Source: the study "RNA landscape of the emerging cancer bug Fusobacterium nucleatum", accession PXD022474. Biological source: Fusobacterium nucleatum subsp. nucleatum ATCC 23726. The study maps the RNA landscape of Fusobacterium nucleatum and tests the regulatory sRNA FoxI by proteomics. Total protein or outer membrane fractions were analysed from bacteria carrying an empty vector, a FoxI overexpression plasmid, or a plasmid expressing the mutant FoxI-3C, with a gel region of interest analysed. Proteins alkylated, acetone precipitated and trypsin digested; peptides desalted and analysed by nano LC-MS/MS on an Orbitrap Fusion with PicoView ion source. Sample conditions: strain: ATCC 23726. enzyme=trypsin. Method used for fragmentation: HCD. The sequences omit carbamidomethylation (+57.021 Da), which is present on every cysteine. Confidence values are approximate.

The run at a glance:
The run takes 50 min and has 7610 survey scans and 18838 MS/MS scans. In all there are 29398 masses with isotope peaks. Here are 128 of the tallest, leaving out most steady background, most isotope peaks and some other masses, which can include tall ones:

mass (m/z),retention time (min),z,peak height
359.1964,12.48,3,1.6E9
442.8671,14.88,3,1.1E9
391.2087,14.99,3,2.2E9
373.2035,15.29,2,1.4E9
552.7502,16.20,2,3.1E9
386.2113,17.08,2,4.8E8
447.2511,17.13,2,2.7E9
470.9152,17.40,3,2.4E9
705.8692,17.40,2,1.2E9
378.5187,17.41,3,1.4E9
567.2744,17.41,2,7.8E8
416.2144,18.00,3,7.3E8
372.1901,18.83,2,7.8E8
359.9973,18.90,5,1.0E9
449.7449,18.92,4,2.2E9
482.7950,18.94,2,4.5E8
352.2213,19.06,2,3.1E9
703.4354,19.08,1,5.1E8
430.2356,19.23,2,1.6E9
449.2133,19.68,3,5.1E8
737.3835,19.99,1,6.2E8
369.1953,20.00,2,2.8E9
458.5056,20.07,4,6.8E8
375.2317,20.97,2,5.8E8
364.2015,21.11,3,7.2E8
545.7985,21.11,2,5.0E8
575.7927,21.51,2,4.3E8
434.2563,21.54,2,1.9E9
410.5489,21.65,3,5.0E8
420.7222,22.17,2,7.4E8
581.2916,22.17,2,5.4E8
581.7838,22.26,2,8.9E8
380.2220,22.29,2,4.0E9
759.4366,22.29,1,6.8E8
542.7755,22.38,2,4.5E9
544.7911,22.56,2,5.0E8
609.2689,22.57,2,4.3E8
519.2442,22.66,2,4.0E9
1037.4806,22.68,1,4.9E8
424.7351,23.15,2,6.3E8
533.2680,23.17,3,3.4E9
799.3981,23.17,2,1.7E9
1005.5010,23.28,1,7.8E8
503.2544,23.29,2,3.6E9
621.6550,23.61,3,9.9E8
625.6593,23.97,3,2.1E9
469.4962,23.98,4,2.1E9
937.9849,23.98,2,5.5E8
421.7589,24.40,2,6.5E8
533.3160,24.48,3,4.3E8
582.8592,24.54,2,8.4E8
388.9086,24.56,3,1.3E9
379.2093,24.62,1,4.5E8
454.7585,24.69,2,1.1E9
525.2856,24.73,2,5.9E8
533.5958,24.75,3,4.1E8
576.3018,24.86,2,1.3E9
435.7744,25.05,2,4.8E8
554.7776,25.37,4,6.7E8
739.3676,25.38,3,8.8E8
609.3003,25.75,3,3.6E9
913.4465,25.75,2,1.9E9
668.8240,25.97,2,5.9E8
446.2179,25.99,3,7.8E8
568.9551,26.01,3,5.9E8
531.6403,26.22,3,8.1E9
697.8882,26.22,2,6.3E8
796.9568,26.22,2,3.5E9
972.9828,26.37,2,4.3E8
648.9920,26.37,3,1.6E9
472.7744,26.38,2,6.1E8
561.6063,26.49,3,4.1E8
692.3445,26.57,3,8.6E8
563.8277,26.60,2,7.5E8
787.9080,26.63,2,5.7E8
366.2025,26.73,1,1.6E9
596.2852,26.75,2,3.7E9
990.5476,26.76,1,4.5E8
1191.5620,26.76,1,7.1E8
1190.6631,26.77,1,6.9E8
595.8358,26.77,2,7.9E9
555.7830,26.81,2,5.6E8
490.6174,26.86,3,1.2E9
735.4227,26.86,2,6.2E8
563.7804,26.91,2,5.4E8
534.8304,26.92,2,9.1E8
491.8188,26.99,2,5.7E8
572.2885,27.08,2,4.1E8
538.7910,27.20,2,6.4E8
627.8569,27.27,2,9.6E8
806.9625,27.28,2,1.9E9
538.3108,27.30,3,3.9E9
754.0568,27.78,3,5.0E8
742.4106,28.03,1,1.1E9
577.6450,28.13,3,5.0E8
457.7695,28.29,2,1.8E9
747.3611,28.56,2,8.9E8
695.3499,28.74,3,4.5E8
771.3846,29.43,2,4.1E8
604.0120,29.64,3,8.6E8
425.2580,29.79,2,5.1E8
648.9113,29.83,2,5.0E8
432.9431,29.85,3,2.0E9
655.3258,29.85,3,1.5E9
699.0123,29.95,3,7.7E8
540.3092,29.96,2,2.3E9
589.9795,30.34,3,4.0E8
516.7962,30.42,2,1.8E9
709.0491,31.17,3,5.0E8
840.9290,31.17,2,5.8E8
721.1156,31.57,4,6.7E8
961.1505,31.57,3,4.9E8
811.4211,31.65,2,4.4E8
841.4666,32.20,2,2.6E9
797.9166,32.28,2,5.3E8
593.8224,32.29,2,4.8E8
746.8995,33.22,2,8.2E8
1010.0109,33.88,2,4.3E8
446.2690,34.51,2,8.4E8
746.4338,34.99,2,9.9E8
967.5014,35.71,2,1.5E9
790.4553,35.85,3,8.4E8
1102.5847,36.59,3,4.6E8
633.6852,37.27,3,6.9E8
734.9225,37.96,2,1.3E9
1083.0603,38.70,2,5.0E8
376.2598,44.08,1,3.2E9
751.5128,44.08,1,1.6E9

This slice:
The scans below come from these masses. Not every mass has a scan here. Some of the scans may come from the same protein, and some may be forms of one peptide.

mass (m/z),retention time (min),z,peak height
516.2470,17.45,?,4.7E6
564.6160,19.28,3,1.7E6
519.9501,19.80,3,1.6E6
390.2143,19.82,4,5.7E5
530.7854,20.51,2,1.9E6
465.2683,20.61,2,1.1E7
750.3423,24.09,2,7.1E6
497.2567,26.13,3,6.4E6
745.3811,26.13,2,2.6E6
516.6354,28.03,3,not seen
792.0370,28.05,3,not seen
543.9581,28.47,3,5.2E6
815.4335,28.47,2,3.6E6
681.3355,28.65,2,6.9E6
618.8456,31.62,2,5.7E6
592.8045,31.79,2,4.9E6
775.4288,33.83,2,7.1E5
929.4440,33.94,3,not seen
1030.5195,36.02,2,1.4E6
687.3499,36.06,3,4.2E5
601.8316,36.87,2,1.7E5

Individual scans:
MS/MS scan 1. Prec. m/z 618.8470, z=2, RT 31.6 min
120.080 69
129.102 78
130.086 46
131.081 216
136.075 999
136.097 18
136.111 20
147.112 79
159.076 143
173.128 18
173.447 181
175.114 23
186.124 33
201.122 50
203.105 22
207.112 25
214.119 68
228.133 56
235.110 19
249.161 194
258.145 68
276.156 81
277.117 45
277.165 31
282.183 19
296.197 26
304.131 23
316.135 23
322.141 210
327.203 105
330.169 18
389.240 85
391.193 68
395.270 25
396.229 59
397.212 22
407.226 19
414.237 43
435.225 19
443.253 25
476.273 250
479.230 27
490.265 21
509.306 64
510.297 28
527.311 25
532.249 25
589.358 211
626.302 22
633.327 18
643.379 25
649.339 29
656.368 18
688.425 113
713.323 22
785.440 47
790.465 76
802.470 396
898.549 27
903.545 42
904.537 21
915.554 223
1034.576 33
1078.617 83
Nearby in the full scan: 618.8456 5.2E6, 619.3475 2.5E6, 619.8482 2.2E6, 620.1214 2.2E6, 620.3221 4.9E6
Fragment ions:
m/z 129.102: y1-H2O+
m/z 130.086: y1-NH3+
m/z 131.081: a2+
m/z 136.075: Y immonium
m/z 147.112: y1+
m/z 159.076: b2+
m/z 173.128: internal LS-CO
m/z 186.124: internal NV-CO
m/z 201.122: internal LS
m/z 207.112: internal AY-CO
m/z 214.119: internal NV
m/z 228.133: internal LN
m/z 235.110: internal AY
m/z 258.145: y2-H2O+
m/z 276.156: y2+
m/z 304.131: b3-H2O+
m/z 322.141: b3+
m/z 327.203: internal LNV
m/z 330.169: internal SLE
m/z 389.240: y3+
m/z 414.237: internal NVLS
m/z 435.225: b4+
m/z 443.253: internal LSLE
m/z 476.273: y4+
m/z 490.265: internal YLNV
m/z 532.249: b5-NH3+
m/z 589.358: y5+
m/z 688.425: y6+
m/z 785.440: y7-NH3+
m/z 802.470: y7+
m/z 915.554: y8+
m/z 1078.617: y9+
Peptide matches:
#1 SAYLNVLSLEK	almost certain
From: Outer membrane efflux protein (tolC, D5REV9)

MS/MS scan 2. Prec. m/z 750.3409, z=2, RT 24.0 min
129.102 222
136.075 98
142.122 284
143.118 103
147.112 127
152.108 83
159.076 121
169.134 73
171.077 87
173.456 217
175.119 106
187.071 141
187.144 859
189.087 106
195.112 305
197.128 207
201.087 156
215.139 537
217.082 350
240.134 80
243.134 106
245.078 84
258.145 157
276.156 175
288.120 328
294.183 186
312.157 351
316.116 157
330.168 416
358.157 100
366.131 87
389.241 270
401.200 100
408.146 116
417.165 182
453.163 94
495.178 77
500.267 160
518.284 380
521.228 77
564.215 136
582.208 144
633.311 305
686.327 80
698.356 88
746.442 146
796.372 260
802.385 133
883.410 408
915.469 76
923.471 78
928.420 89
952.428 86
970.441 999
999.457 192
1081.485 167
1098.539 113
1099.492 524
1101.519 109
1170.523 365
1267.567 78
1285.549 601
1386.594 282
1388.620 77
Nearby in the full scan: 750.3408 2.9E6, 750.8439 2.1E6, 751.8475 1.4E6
Fragment ions:
m/z 129.102: y1-H2O+
m/z 136.075: Y immonium
m/z 147.112: y1+
m/z 159.076: internal DA-CO
m/z 187.071: internal DA
m/z 187.144: a2+
m/z 189.087: internal TD-CO
m/z 197.128: b2-H2O+
m/z 201.087: internal AE
m/z 215.139: b2+
m/z 217.082: internal TD
m/z 243.134: internal EL
m/z 245.078: internal DE
m/z 258.145: y2-H2O+
m/z 276.156: y2+
m/z 288.120: internal TDA
m/z 312.157: b3-H2O+
m/z 316.116: internal DAE
m/z 330.168: b3+
m/z 366.131: internal SYD
m/z 389.241: y3+
m/z 417.165: internal TDAE
m/z 453.163: internal SSYD
m/z 495.178: internal SYDE
m/z 518.284: y4+
m/z 521.228: internal YDEL
m/z 633.311: y5+
m/z 796.372: y6+
m/z 883.410: y7+
m/z 952.428: y8-H2O+
m/z 970.441: y8+
m/z 1099.492: y9+
m/z 1170.523: y10+
m/z 1285.549: y11+
m/z 1386.594: y12+
Peptide matches:
#1 ITDAESSYDELEK	almost certain
From: Serine--tRNA ligase (serS, Q8RH11)

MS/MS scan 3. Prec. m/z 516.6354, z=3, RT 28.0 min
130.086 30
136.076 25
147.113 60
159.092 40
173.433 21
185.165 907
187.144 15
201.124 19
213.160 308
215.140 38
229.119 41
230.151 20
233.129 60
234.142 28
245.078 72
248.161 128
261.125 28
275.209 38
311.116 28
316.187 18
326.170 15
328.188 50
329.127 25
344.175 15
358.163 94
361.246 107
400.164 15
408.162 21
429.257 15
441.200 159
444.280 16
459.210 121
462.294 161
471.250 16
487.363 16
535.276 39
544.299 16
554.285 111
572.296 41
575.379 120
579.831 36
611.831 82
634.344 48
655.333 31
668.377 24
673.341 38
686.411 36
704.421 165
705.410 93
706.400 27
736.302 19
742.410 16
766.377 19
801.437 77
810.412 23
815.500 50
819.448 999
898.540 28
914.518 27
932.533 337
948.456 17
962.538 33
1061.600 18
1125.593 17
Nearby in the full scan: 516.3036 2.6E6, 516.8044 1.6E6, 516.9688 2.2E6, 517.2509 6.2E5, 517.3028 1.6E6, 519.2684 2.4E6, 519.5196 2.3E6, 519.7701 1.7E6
Fragment ions:
m/z 130.086: y1-NH3+
m/z 136.076: Y immonium
m/z 147.113: y1+
m/z 185.165: a2+
m/z 213.160: b2+
m/z 275.209: y2+
m/z 408.162: internal PYM[+15.9949]
m/z 487.363: y4+
m/z 579.831: y11-CH4SO++
m/z 611.831: y11++
m/z 668.377: y12++
m/z 815.500: y8+
m/z 898.540: y9-CH4SO+
m/z 962.538: y9+
m/z 1061.600: y10-CH4SO+
m/z 1125.593: y10+
Peptide matches:
#1 VLIPYM[+15.9949]GGVDVIKK	almost certain
From: Serine--tRNA ligase (serS, Q8RH11)
Likely also present: VLDELTLTK [z=2] - y2+ 248.161, b3+ 328.188, y3+ 361.246, y4+ 462.294, y5+ 575.379, y6+ 704.421, y7+ 819.448, y8+ 932.533

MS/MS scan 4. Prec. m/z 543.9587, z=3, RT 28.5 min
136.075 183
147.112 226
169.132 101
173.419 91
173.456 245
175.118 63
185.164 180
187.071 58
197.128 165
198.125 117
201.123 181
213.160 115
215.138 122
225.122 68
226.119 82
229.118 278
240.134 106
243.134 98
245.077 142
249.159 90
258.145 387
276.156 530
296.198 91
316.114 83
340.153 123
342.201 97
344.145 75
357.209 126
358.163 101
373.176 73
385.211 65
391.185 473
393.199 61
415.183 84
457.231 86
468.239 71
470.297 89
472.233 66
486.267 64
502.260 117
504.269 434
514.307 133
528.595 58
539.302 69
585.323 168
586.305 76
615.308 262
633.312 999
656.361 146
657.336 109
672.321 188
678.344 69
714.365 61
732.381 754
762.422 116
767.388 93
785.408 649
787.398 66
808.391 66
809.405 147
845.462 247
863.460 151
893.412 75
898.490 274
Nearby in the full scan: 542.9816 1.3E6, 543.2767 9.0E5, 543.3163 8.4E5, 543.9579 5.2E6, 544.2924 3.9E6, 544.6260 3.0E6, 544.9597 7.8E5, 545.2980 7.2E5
Fragment ions:
m/z 147.112: y1+
m/z 185.164: internal LV-CO
m/z 187.071: internal DA
m/z 201.123: internal DL-CO
m/z 213.160: internal LV
m/z 215.138: internal EL-CO
m/z 225.122: internal EL-H2O
m/z 229.118: internal DL
m/z 243.134: internal EL
m/z 245.077: internal DE
m/z 258.145: y2-H2O+
m/z 276.156: y2+
m/z 316.114: internal DAE
m/z 340.153: internal EID-H2O
m/z 342.201: internal ELV
m/z 344.145: internal DLD
m/z 357.209: b3+
m/z 358.163: internal EID
m/z 373.176: y3-H2O+
m/z 391.185: y3+
m/z 393.199: b7++
m/z 415.183: internal DLDA
m/z 457.231: internal VEID
m/z 470.297: b4+
m/z 504.269: y4+
m/z 585.323: b5+
m/z 615.308: y5-H2O+
m/z 633.312: y5+
m/z 656.361: b6+
m/z 714.365: y6-H2O+
m/z 732.381: y6+
m/z 767.388: b7-H2O+
m/z 785.408: b7+
m/z 845.462: y7+
m/z 898.490: b8+
Peptide matches:
#1 IKDLDAELVEIDEK	almost certain
From: Serine--tRNA ligase (serS, Q8RH11)

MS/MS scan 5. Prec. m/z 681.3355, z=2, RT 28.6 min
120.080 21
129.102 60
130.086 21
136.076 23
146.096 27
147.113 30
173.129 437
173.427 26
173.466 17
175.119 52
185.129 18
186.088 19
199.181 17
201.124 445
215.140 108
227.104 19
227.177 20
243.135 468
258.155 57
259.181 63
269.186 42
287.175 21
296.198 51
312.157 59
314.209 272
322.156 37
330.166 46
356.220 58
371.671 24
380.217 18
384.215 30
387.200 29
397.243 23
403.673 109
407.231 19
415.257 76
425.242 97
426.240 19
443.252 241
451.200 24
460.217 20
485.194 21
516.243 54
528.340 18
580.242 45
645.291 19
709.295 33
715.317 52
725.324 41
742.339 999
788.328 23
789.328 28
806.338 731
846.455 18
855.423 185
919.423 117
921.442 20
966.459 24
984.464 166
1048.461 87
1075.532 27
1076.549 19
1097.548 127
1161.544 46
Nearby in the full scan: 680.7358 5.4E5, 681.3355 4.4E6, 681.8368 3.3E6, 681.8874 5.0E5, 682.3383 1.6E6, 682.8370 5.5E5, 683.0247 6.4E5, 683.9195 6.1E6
Fragment ions:
m/z 173.129: a2+
m/z 175.119: y1+
m/z 199.181: internal IL-CO
m/z 201.124: b2+
m/z 215.140: internal LE-CO
m/z 227.104: internal PE
m/z 227.177: internal IL
m/z 243.135: internal LE
m/z 258.155: y2-CH4SO+
m/z 296.198: b3-H2O+
m/z 314.209: b3+
m/z 322.156: y2+
m/z 356.220: internal ILE
m/z 371.671: y6-CH4SO++
m/z 387.200: y3-CH4SO+
m/z 403.673: y6++
m/z 415.257: a4+
m/z 425.242: b4-H2O+
m/z 443.252: b4+
m/z 451.200: y3+
m/z 460.217: y7++
m/z 485.194: internal PEEE
m/z 516.243: y4-CH4SO+
m/z 580.242: y4+
m/z 645.291: y5-CH4SO+
m/z 742.339: y6-CH4SO+
m/z 788.328: y6-H2O+
m/z 806.338: y6+
m/z 855.423: y7-CH4SO+
m/z 919.423: y7+
m/z 984.464: y8-CH4SO+
m/z 1048.461: y8+
m/z 1097.548: y9-CH4SO+
m/z 1161.544: y9+
Peptide matches:
#1 SILEIPEEEM[+15.9949]R	almost certain
From: ABC transporter, ATP-binding protein (oppD2, D5RBV0)

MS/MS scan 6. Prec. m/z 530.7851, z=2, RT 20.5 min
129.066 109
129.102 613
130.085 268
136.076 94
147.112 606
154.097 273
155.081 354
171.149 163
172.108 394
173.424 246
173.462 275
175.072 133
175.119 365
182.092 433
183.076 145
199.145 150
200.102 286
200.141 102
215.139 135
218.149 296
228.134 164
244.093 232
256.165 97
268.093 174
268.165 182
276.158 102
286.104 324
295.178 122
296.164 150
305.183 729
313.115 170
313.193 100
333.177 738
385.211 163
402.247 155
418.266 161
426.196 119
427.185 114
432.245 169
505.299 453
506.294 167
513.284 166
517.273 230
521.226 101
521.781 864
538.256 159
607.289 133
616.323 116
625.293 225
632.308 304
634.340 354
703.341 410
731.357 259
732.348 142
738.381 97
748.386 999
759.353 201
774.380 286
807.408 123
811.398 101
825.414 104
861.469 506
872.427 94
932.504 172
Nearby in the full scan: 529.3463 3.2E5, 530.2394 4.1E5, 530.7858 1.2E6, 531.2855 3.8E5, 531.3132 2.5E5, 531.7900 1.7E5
Fragment ions:
m/z 129.102: y1-H2O+
m/z 130.085: y1-NH3+
m/z 147.112: y1+
m/z 172.108: a2+
m/z 182.092: b2-H2O+
m/z 183.076: b2-NH3+
m/z 200.102: b2+
m/z 200.141: y2-H2O+
m/z 218.149: y2+
m/z 228.134: internal IN
m/z 244.093: internal NE
m/z 295.178: b3-H2O+
m/z 296.164: b3-NH3+
m/z 305.183: y3+
m/z 418.266: y4+
m/z 505.299: y5+
m/z 521.781: parent-H2O++
m/z 538.256: b5-H2O+
m/z 616.323: y6-H2O+
m/z 625.293: b6-H2O+
m/z 634.340: y6+
m/z 731.357: y7-NH3+
m/z 738.381: b7-H2O+
m/z 748.386: y7+
m/z 825.414: b8-H2O+
m/z 861.469: y8+
m/z 932.504: y9+
Peptide matches:
#1 QAINESISAK	highly likely
#2 QAINESLSAK	less likely
From: Outer membrane efflux protein (tolC, D5REV9)

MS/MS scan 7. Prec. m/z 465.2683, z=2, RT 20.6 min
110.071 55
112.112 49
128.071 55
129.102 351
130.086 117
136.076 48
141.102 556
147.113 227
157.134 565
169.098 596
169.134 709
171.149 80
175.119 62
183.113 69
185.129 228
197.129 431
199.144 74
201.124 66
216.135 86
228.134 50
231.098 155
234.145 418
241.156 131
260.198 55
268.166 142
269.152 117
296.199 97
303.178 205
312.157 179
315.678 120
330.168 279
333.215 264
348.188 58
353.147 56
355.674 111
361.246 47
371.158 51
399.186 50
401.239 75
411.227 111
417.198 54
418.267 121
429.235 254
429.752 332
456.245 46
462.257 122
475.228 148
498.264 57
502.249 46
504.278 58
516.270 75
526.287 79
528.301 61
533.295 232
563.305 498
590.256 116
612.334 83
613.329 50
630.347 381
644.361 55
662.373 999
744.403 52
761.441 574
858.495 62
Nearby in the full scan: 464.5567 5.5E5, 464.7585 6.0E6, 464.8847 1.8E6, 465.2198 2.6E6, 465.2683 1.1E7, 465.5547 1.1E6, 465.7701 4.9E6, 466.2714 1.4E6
Fragment ions:
m/z 129.102: y1-H2O+
m/z 130.086: y1-NH3+
m/z 141.102: a2+
m/z 147.113: y1+
m/z 169.098: b2+
m/z 169.134: internal PV-CO
m/z 171.149: internal VV-CO
m/z 183.113: internal VT-H2O
m/z 197.129: internal PV
m/z 199.144: internal VV
m/z 201.124: internal VT
m/z 216.135: y2-H2O+
m/z 231.098: internal TE
m/z 234.145: y2+
m/z 268.166: b3+
m/z 296.199: internal PVV
m/z 312.157: internal VTE-H2O
m/z 330.168: internal VTE
m/z 333.215: y3+
m/z 417.198: internal TEVS
m/z 429.235: internal VVTE
m/z 429.752: y8++
m/z 462.257: y4+
m/z 526.287: internal PVVTE
m/z 563.305: y5+
m/z 644.361: y6-H2O+
m/z 662.373: y6+
m/z 761.441: y7+
m/z 858.495: y8+
Peptide matches:
#1 APVVTEVSK	almost certain
From: ABC transporter, ATP-binding protein (oppD2, D5RBV0)

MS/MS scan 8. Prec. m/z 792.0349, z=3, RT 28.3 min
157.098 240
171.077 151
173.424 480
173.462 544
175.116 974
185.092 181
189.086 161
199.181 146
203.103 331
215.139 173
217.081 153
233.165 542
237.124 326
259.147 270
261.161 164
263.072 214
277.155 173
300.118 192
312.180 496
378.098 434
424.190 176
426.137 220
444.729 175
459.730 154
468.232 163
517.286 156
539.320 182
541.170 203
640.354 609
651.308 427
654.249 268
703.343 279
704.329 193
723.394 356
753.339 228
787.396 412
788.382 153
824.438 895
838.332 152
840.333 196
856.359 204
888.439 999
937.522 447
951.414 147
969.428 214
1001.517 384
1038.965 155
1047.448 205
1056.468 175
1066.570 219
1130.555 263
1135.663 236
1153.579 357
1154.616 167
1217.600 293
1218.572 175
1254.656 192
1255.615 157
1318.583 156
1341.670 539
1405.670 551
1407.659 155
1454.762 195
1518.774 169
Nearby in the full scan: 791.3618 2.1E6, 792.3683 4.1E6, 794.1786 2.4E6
Fragment ions:
m/z 175.116: y1+
m/z 185.092: b2-H2O+
m/z 203.103: b2+
m/z 300.118: b3-H2O+
m/z 312.180: y2+
m/z 378.098: internal DDM[+15.9949]
m/z 424.190: internal M[+15.9949]YL
m/z 426.137: internal DM[+15.9949]Y
m/z 444.729: y7++
m/z 640.354: y5+
m/z 651.308: y11-NH3++
m/z 703.343: y12++
m/z 723.394: y6-CH4SO+
m/z 787.396: y6+
m/z 824.438: y7-CH4SO+
m/z 838.332: b7-H2O+
m/z 888.439: y7+
m/z 937.522: y8-CH4SO+
m/z 951.414: b8-H2O+
m/z 969.428: b8+
m/z 1001.517: y8+
m/z 1056.468: b9+
m/z 1066.570: y9-CH4SO+
m/z 1130.555: y9+
m/z 1217.600: y10+
m/z 1254.656: y11-CH4SO+
m/z 1405.670: y12+
m/z 1454.762: y13-CH4SO+
m/z 1518.774: y13+
Peptide matches:
#1 TTDDM[+15.9949]YLISTSEITM[+15.9949]TNIHR	almost certain
From: Serine--tRNA ligase (serS, Q8RH11)

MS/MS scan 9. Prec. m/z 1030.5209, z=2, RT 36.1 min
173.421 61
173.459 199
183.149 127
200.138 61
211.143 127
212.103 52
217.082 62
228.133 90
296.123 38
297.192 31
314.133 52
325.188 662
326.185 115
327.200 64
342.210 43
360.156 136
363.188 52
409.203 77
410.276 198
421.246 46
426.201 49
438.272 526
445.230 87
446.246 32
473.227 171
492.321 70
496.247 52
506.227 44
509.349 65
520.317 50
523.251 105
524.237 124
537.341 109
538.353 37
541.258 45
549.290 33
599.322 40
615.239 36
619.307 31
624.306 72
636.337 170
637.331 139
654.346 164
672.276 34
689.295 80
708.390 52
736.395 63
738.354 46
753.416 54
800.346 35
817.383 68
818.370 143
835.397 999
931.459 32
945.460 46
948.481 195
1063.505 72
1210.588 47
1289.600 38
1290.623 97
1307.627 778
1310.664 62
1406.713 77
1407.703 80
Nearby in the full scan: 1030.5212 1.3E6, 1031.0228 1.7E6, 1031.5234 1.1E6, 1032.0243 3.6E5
Fragment ions:
m/z 183.149: internal PL-CO
m/z 200.138: internal LN-CO
m/z 211.143: internal PL
m/z 212.103: internal PN
m/z 217.082: b2+
m/z 228.133: internal LN
m/z 296.123: b3-H2O+
m/z 314.133: b3+
m/z 325.188: internal PLN
m/z 360.156: internal PFD
m/z 363.188: y3+
m/z 409.203: b4-H2O+
m/z 438.272: internal PLNL
m/z 523.251: b5-H2O+
m/z 524.237: b5-NH3+
m/z 537.341: internal PLNLV
m/z 541.258: b5+
m/z 624.306: y5+
m/z 636.337: b6-H2O+
m/z 637.331: b6-NH3+
m/z 654.346: b6+
m/z 689.295: internal PNNFSE
m/z 736.395: b7-NH3+
m/z 738.354: y6+
m/z 753.416: b7+
m/z 817.383: y7-H2O+
m/z 818.370: y7-NH3+
m/z 835.397: y7+
m/z 931.459: y8-NH3+
m/z 948.481: y8+
m/z 1063.505: y9+
m/z 1210.588: y10+
m/z 1289.600: y11-H2O+
m/z 1290.623: y11-NH3+
m/z 1307.627: y11+
m/z 1406.713: y12+
Peptide matches:
#1 SEPLNLVPFDIPNNFSEK	almost certain
From: Outer membrane efflux protein (tolC, D5REV9)

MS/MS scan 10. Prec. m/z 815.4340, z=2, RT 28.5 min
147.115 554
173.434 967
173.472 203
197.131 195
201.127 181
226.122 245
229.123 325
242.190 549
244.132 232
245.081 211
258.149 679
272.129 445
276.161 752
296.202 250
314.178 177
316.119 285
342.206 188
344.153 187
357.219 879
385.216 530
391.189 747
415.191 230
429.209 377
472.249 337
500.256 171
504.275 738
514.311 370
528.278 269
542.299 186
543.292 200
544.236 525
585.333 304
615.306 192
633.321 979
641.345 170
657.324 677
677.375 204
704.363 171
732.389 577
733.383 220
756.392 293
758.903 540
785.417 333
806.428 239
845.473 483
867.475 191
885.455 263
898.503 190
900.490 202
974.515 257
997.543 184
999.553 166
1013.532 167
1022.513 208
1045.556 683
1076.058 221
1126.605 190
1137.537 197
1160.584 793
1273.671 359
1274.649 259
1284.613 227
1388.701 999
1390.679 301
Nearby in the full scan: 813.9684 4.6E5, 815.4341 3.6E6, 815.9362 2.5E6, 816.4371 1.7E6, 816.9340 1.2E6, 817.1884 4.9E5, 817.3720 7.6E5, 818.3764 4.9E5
Same neutral mass as scan 4, at another charge and at about the same time. Shared peaks include scan 4's b8+, y1+, y2+, y3+, y4+, y5+, y6+ and y7+.
Fragment ions:
m/z 147.115: y1+
m/z 201.127: internal DL-CO
m/z 229.123: internal DL
m/z 242.190: b2+
m/z 244.132: internal KD
m/z 245.081: internal DE
m/z 258.149: y2-H2O+
m/z 276.161: y2+
m/z 314.178: internal AEL
m/z 316.119: internal DAE
m/z 342.206: internal ELV
m/z 344.153: internal DLD
m/z 357.219: b3+
m/z 391.189: y3+
m/z 415.191: internal DLDA
m/z 472.249: internal KDLD
m/z 504.275: y4+
m/z 585.333: b5+
m/z 615.306: y5-H2O+
m/z 633.321: y5+
m/z 732.389: y6+
m/z 733.383: b13-H2O++
m/z 758.903: y13++
m/z 785.417: b7+
m/z 845.473: y7+
m/z 898.503: b8+
m/z 974.515: y8+
m/z 1045.556: y9+
m/z 1160.584: y10+
m/z 1273.671: y11+
m/z 1388.701: y12+
Peptide matches:
#1 IKDLDAELVEIDEK	almost certain
From: Serine--tRNA ligase (serS, Q8RH11)

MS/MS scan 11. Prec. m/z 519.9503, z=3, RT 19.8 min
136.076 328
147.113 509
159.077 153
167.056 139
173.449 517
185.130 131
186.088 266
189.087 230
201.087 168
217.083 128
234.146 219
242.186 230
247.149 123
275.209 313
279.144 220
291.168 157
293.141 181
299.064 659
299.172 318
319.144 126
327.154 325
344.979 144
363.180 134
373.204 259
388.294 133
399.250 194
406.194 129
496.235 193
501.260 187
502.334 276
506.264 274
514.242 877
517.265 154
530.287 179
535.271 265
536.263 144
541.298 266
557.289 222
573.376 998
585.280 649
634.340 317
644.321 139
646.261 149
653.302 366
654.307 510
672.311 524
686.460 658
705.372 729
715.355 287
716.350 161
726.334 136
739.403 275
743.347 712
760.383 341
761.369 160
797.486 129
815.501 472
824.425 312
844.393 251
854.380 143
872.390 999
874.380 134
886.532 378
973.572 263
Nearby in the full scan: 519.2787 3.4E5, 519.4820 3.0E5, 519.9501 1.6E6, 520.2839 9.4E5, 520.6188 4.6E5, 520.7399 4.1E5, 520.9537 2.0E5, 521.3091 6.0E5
Fragment ions:
m/z 147.113: y1+
m/z 159.077: internal AS
m/z 185.130: internal IA
m/z 186.088: internal NA
m/z 201.087: internal AE
m/z 242.186: internal LK
m/z 275.209: y2+
m/z 293.141: b5++
m/z 299.172: internal IAN
m/z 388.294: y3+
m/z 399.250: y7-H2O++
m/z 496.235: b4-H2O+
m/z 502.334: y4+
m/z 514.242: b4+
m/z 573.376: y5+
m/z 585.280: b5+
m/z 654.307: b6-H2O+
m/z 672.311: b6+
m/z 686.460: y6+
m/z 715.355: a7+
m/z 743.347: b7+
m/z 797.486: y7-H2O+
m/z 815.501: y7+
m/z 844.393: a8+
m/z 854.380: b8-H2O+
m/z 872.390: b8+
m/z 886.532: y8+
m/z 973.572: y9+
Peptide matches:
#1 ERNNASAEIANLKK	almost certain
From: Serine--tRNA ligase (serS, Q8RH11)

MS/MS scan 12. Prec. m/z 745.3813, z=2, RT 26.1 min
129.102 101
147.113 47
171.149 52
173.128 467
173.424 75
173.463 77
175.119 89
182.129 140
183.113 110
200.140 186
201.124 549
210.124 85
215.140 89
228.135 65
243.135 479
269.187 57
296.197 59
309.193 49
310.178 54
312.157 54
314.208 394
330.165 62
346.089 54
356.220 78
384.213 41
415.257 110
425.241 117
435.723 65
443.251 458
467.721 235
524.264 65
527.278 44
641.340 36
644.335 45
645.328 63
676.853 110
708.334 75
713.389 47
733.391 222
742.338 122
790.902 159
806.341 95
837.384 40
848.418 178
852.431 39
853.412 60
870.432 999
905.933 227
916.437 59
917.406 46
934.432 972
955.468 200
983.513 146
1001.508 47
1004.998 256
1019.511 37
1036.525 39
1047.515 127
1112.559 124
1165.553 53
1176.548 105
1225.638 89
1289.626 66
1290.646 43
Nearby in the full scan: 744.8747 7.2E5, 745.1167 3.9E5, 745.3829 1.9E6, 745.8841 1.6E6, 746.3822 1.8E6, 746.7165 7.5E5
Against scan 5, this peptide measures about 128.09 Da heavier. Recurring here: scan 5's b2+, b3+ and b4+. Shifted by that mass, divided by the ion's charge: that scan's y4+ to 708.334 (y5+ here), y6+ to 934.432 (y7+ here), y6++ to 467.721 (y7++ here), y7+ to 1047.515 (y8+ here), y7++ to 524.264 (y8++ here).
Fragment ions:
m/z 129.102: y1-H2O+
m/z 147.113: y1+
m/z 173.128: a2+
m/z 183.113: b2-H2O+
m/z 201.124: b2+
m/z 215.140: internal LE-CO
m/z 243.135: internal LE
m/z 296.197: b3-H2O+
m/z 314.208: b3+
m/z 356.220: internal ILE
m/z 415.257: a4+
m/z 425.241: b4-H2O+
m/z 435.723: y7-CH4SO++
m/z 443.251: b4+
m/z 467.721: y7++
m/z 524.264: y8++
m/z 644.335: y5-CH4SO+
m/z 645.328: y10++
m/z 708.334: y5+
m/z 713.389: parent-CH4SO++
m/z 837.384: y6+
m/z 870.432: y7-CH4SO+
m/z 916.437: y7-H2O+
m/z 917.406: y7-NH3+
m/z 934.432: y7+
m/z 983.513: y8-CH4SO+
m/z 1047.515: y8+
m/z 1112.559: y9-CH4SO+
m/z 1176.548: y9+
m/z 1225.638: y10-CH4SO+
m/z 1289.626: y10+
Peptide matches:
#1 SILEIPEEEM[+15.9949]RK	almost certain
From: ABC transporter, ATP-binding protein (oppD2, D5RBV0)

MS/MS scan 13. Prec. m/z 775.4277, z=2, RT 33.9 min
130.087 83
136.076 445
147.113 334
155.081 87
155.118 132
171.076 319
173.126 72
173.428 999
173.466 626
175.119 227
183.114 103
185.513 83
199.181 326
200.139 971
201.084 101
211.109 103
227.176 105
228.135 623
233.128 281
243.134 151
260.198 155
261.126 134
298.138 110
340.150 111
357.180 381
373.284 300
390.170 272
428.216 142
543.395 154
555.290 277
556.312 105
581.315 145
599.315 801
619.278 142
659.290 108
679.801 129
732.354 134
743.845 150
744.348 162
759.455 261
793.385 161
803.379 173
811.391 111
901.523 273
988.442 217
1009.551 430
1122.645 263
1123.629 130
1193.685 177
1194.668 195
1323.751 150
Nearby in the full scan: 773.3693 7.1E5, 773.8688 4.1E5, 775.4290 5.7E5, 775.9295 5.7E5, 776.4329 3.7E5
Fragment ions:
m/z 130.087: y1-NH3+
m/z 136.076: Y immonium
m/z 147.113: y1+
m/z 200.139: a2+
m/z 211.109: b2-NH3+
m/z 228.135: b2+
m/z 260.198: y2+
m/z 340.150: b3-NH3+
m/z 357.180: b3+
m/z 373.284: y3+
m/z 428.216: b4+
m/z 543.395: y5+
m/z 759.455: y7+
m/z 1009.551: y9+
m/z 1122.645: y10+
m/z 1193.685: y11+
Peptide matches:
#1 NLEALSYSEGILLK	almost certain
From: Outer membrane efflux protein (tolC, D5REV9)

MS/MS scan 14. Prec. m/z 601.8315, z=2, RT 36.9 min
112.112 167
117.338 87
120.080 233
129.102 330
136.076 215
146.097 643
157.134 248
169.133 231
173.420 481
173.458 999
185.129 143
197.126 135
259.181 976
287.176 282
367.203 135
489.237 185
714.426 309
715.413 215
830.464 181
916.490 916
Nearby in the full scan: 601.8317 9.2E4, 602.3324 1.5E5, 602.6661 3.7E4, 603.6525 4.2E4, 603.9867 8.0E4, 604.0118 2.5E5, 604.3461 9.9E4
Fragment ions:
m/z 112.112: a1+
m/z 120.080: F immonium
m/z 259.181: a2+
m/z 287.176: b2+
m/z 489.237: b4+
m/z 714.426: y6+
m/z 715.413: b6+
m/z 916.490: y8+
Peptide matches:
#1 [+26.0157]-IFSDIINAQR	less likely
From: Outer membrane efflux protein (tolC, D5REV9), if the peptide is right

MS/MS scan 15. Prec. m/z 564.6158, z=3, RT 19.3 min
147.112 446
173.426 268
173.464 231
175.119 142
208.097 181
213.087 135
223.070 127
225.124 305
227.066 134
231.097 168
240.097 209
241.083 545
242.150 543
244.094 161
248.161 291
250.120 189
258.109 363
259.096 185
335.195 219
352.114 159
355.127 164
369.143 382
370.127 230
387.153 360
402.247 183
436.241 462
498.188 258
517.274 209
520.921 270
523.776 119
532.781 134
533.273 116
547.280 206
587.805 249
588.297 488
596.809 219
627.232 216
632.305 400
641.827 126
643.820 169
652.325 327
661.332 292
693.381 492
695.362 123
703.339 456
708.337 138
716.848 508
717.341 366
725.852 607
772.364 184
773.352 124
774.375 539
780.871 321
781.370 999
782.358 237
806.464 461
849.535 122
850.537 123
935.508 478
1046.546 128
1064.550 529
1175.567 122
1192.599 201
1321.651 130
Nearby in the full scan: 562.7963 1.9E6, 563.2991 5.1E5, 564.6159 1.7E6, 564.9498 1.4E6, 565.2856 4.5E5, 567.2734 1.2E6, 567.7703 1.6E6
Fragment ions:
m/z 147.112: y1+
m/z 213.087: internal ET-H2O
m/z 225.124: b2-NH3+
m/z 231.097: internal ET
m/z 240.097: internal QE-H2O
m/z 242.150: b2+
m/z 248.161: y2+
m/z 258.109: internal QE
m/z 335.195: y3+
m/z 369.143: internal QEE-H2O
m/z 387.153: internal QEE
m/z 436.241: y4+
m/z 523.776: y9-H2O++
m/z 532.781: y9++
m/z 547.280: y5-H2O+
m/z 587.805: y10-H2O++
m/z 588.297: y10-NH3++
m/z 596.809: y10++
m/z 652.325: y11-H2O++
m/z 661.332: y11++
m/z 693.381: y6+
m/z 716.848: y12-H2O++
m/z 717.341: y12-NH3++
m/z 725.852: y12++
m/z 780.871: y13-H2O++
m/z 781.370: y13-NH3++
m/z 806.464: y7+
m/z 935.508: y8+
m/z 1046.546: y9-H2O+
m/z 1064.550: y9+
m/z 1175.567: y10-NH3+
m/z 1192.599: y10+
m/z 1321.651: y11+
Peptide matches:
#1 LQEEQEELKETSTK	almost certain
From: Outer membrane efflux protein (tolC, D5REV9)

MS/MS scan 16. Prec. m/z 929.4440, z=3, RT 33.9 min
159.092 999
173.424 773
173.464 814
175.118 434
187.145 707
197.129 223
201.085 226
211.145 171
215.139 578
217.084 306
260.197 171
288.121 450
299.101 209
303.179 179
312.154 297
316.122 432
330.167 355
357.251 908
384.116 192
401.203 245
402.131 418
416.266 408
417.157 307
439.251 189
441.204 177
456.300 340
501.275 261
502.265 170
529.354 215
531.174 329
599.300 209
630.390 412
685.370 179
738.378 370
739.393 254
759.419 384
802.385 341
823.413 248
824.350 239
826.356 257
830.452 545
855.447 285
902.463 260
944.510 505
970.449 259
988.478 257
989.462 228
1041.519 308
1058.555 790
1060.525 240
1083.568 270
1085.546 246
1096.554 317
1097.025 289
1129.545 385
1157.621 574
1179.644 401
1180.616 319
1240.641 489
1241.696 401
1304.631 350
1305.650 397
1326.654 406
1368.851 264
Fragment ions:
m/z 175.118: y1+
m/z 187.145: a2+
m/z 197.129: b2-H2O+
m/z 215.139: b2+
m/z 288.121: internal TDA
m/z 303.179: y2+
m/z 312.154: b3-H2O+
m/z 330.167: b3+
m/z 401.203: b4+
m/z 416.266: y3+
m/z 529.354: y4+
m/z 630.390: y5+
m/z 902.463: y15++
m/z 944.510: y8+
m/z 1041.519: y17++
m/z 1058.555: y9+
m/z 1157.621: y10+
Peptide matches:
#1 ITDAESSYDELEKM[+15.9949]VNNAETILQR isolated at M+1	almost certain
From: Serine--tRNA ligase (serS, Q8RH11)

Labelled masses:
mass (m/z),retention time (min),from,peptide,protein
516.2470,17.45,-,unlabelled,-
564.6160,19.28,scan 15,LQEEQEELKETSTK,tolC
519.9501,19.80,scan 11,ERNNASAEIANLKK,serS
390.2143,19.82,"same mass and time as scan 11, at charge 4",ERNNASAEIANLKK,serS
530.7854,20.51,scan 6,QAINESISAK,tolC
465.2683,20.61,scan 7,APVVTEVSK,oppD2
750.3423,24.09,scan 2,ITDAESSYDELEK,serS
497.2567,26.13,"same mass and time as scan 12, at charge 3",SILEIPEEEM[+15.9949]RK,oppD2
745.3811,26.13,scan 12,SILEIPEEEM[+15.9949]RK,oppD2
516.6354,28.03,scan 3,VLIPYM[+15.9949]GGVDVIKK,serS
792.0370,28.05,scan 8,TTDDM[+15.9949]YLISTSEITM[+15.9949]TNIHR,serS
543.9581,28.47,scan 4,IKDLDAELVEIDEK,serS
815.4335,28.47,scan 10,IKDLDAELVEIDEK,serS
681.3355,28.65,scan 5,SILEIPEEEM[+15.9949]R,oppD2
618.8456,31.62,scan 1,SAYLNVLSLEK,tolC
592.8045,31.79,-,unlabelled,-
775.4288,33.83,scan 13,NLEALSYSEGILLK,tolC
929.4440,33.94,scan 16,ITDAESSYDELEKM[+15.9949]VNNAETILQR isolated at M+1,serS
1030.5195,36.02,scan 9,SEPLNLVPFDIPNNFSEK,tolC
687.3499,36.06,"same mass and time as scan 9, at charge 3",SEPLNLVPFDIPNNFSEK,tolC
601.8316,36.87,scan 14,[+26.0157]-IFSDIINAQR (only a guess),"tolC, if the peptide is right"

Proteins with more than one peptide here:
- Scans 1, 6, 9, 13 and 15: 5 peptides of Outer membrane efflux protein (tolC, D5REV9). These scans cover residues 149-162, 218-235, 244-253, 325-338 and 347-357 of its 423 residues. Scan 14 may belong here too.
- Scans 2, 3, 4, 8, 10, 11 and 16: 6 peptides of Serine--tRNA ligase (serS, Q8RH11). These scans cover residues 50-63, 82-95, 220-239, 287-310 and 408-421 of its 421 residues.
- Scans 5, 7 and 12: 3 peptides of ABC transporter, ATP-binding protein (oppD2, D5RBV0). These scans cover residues 78-89 and 303-311 of its 335 residues.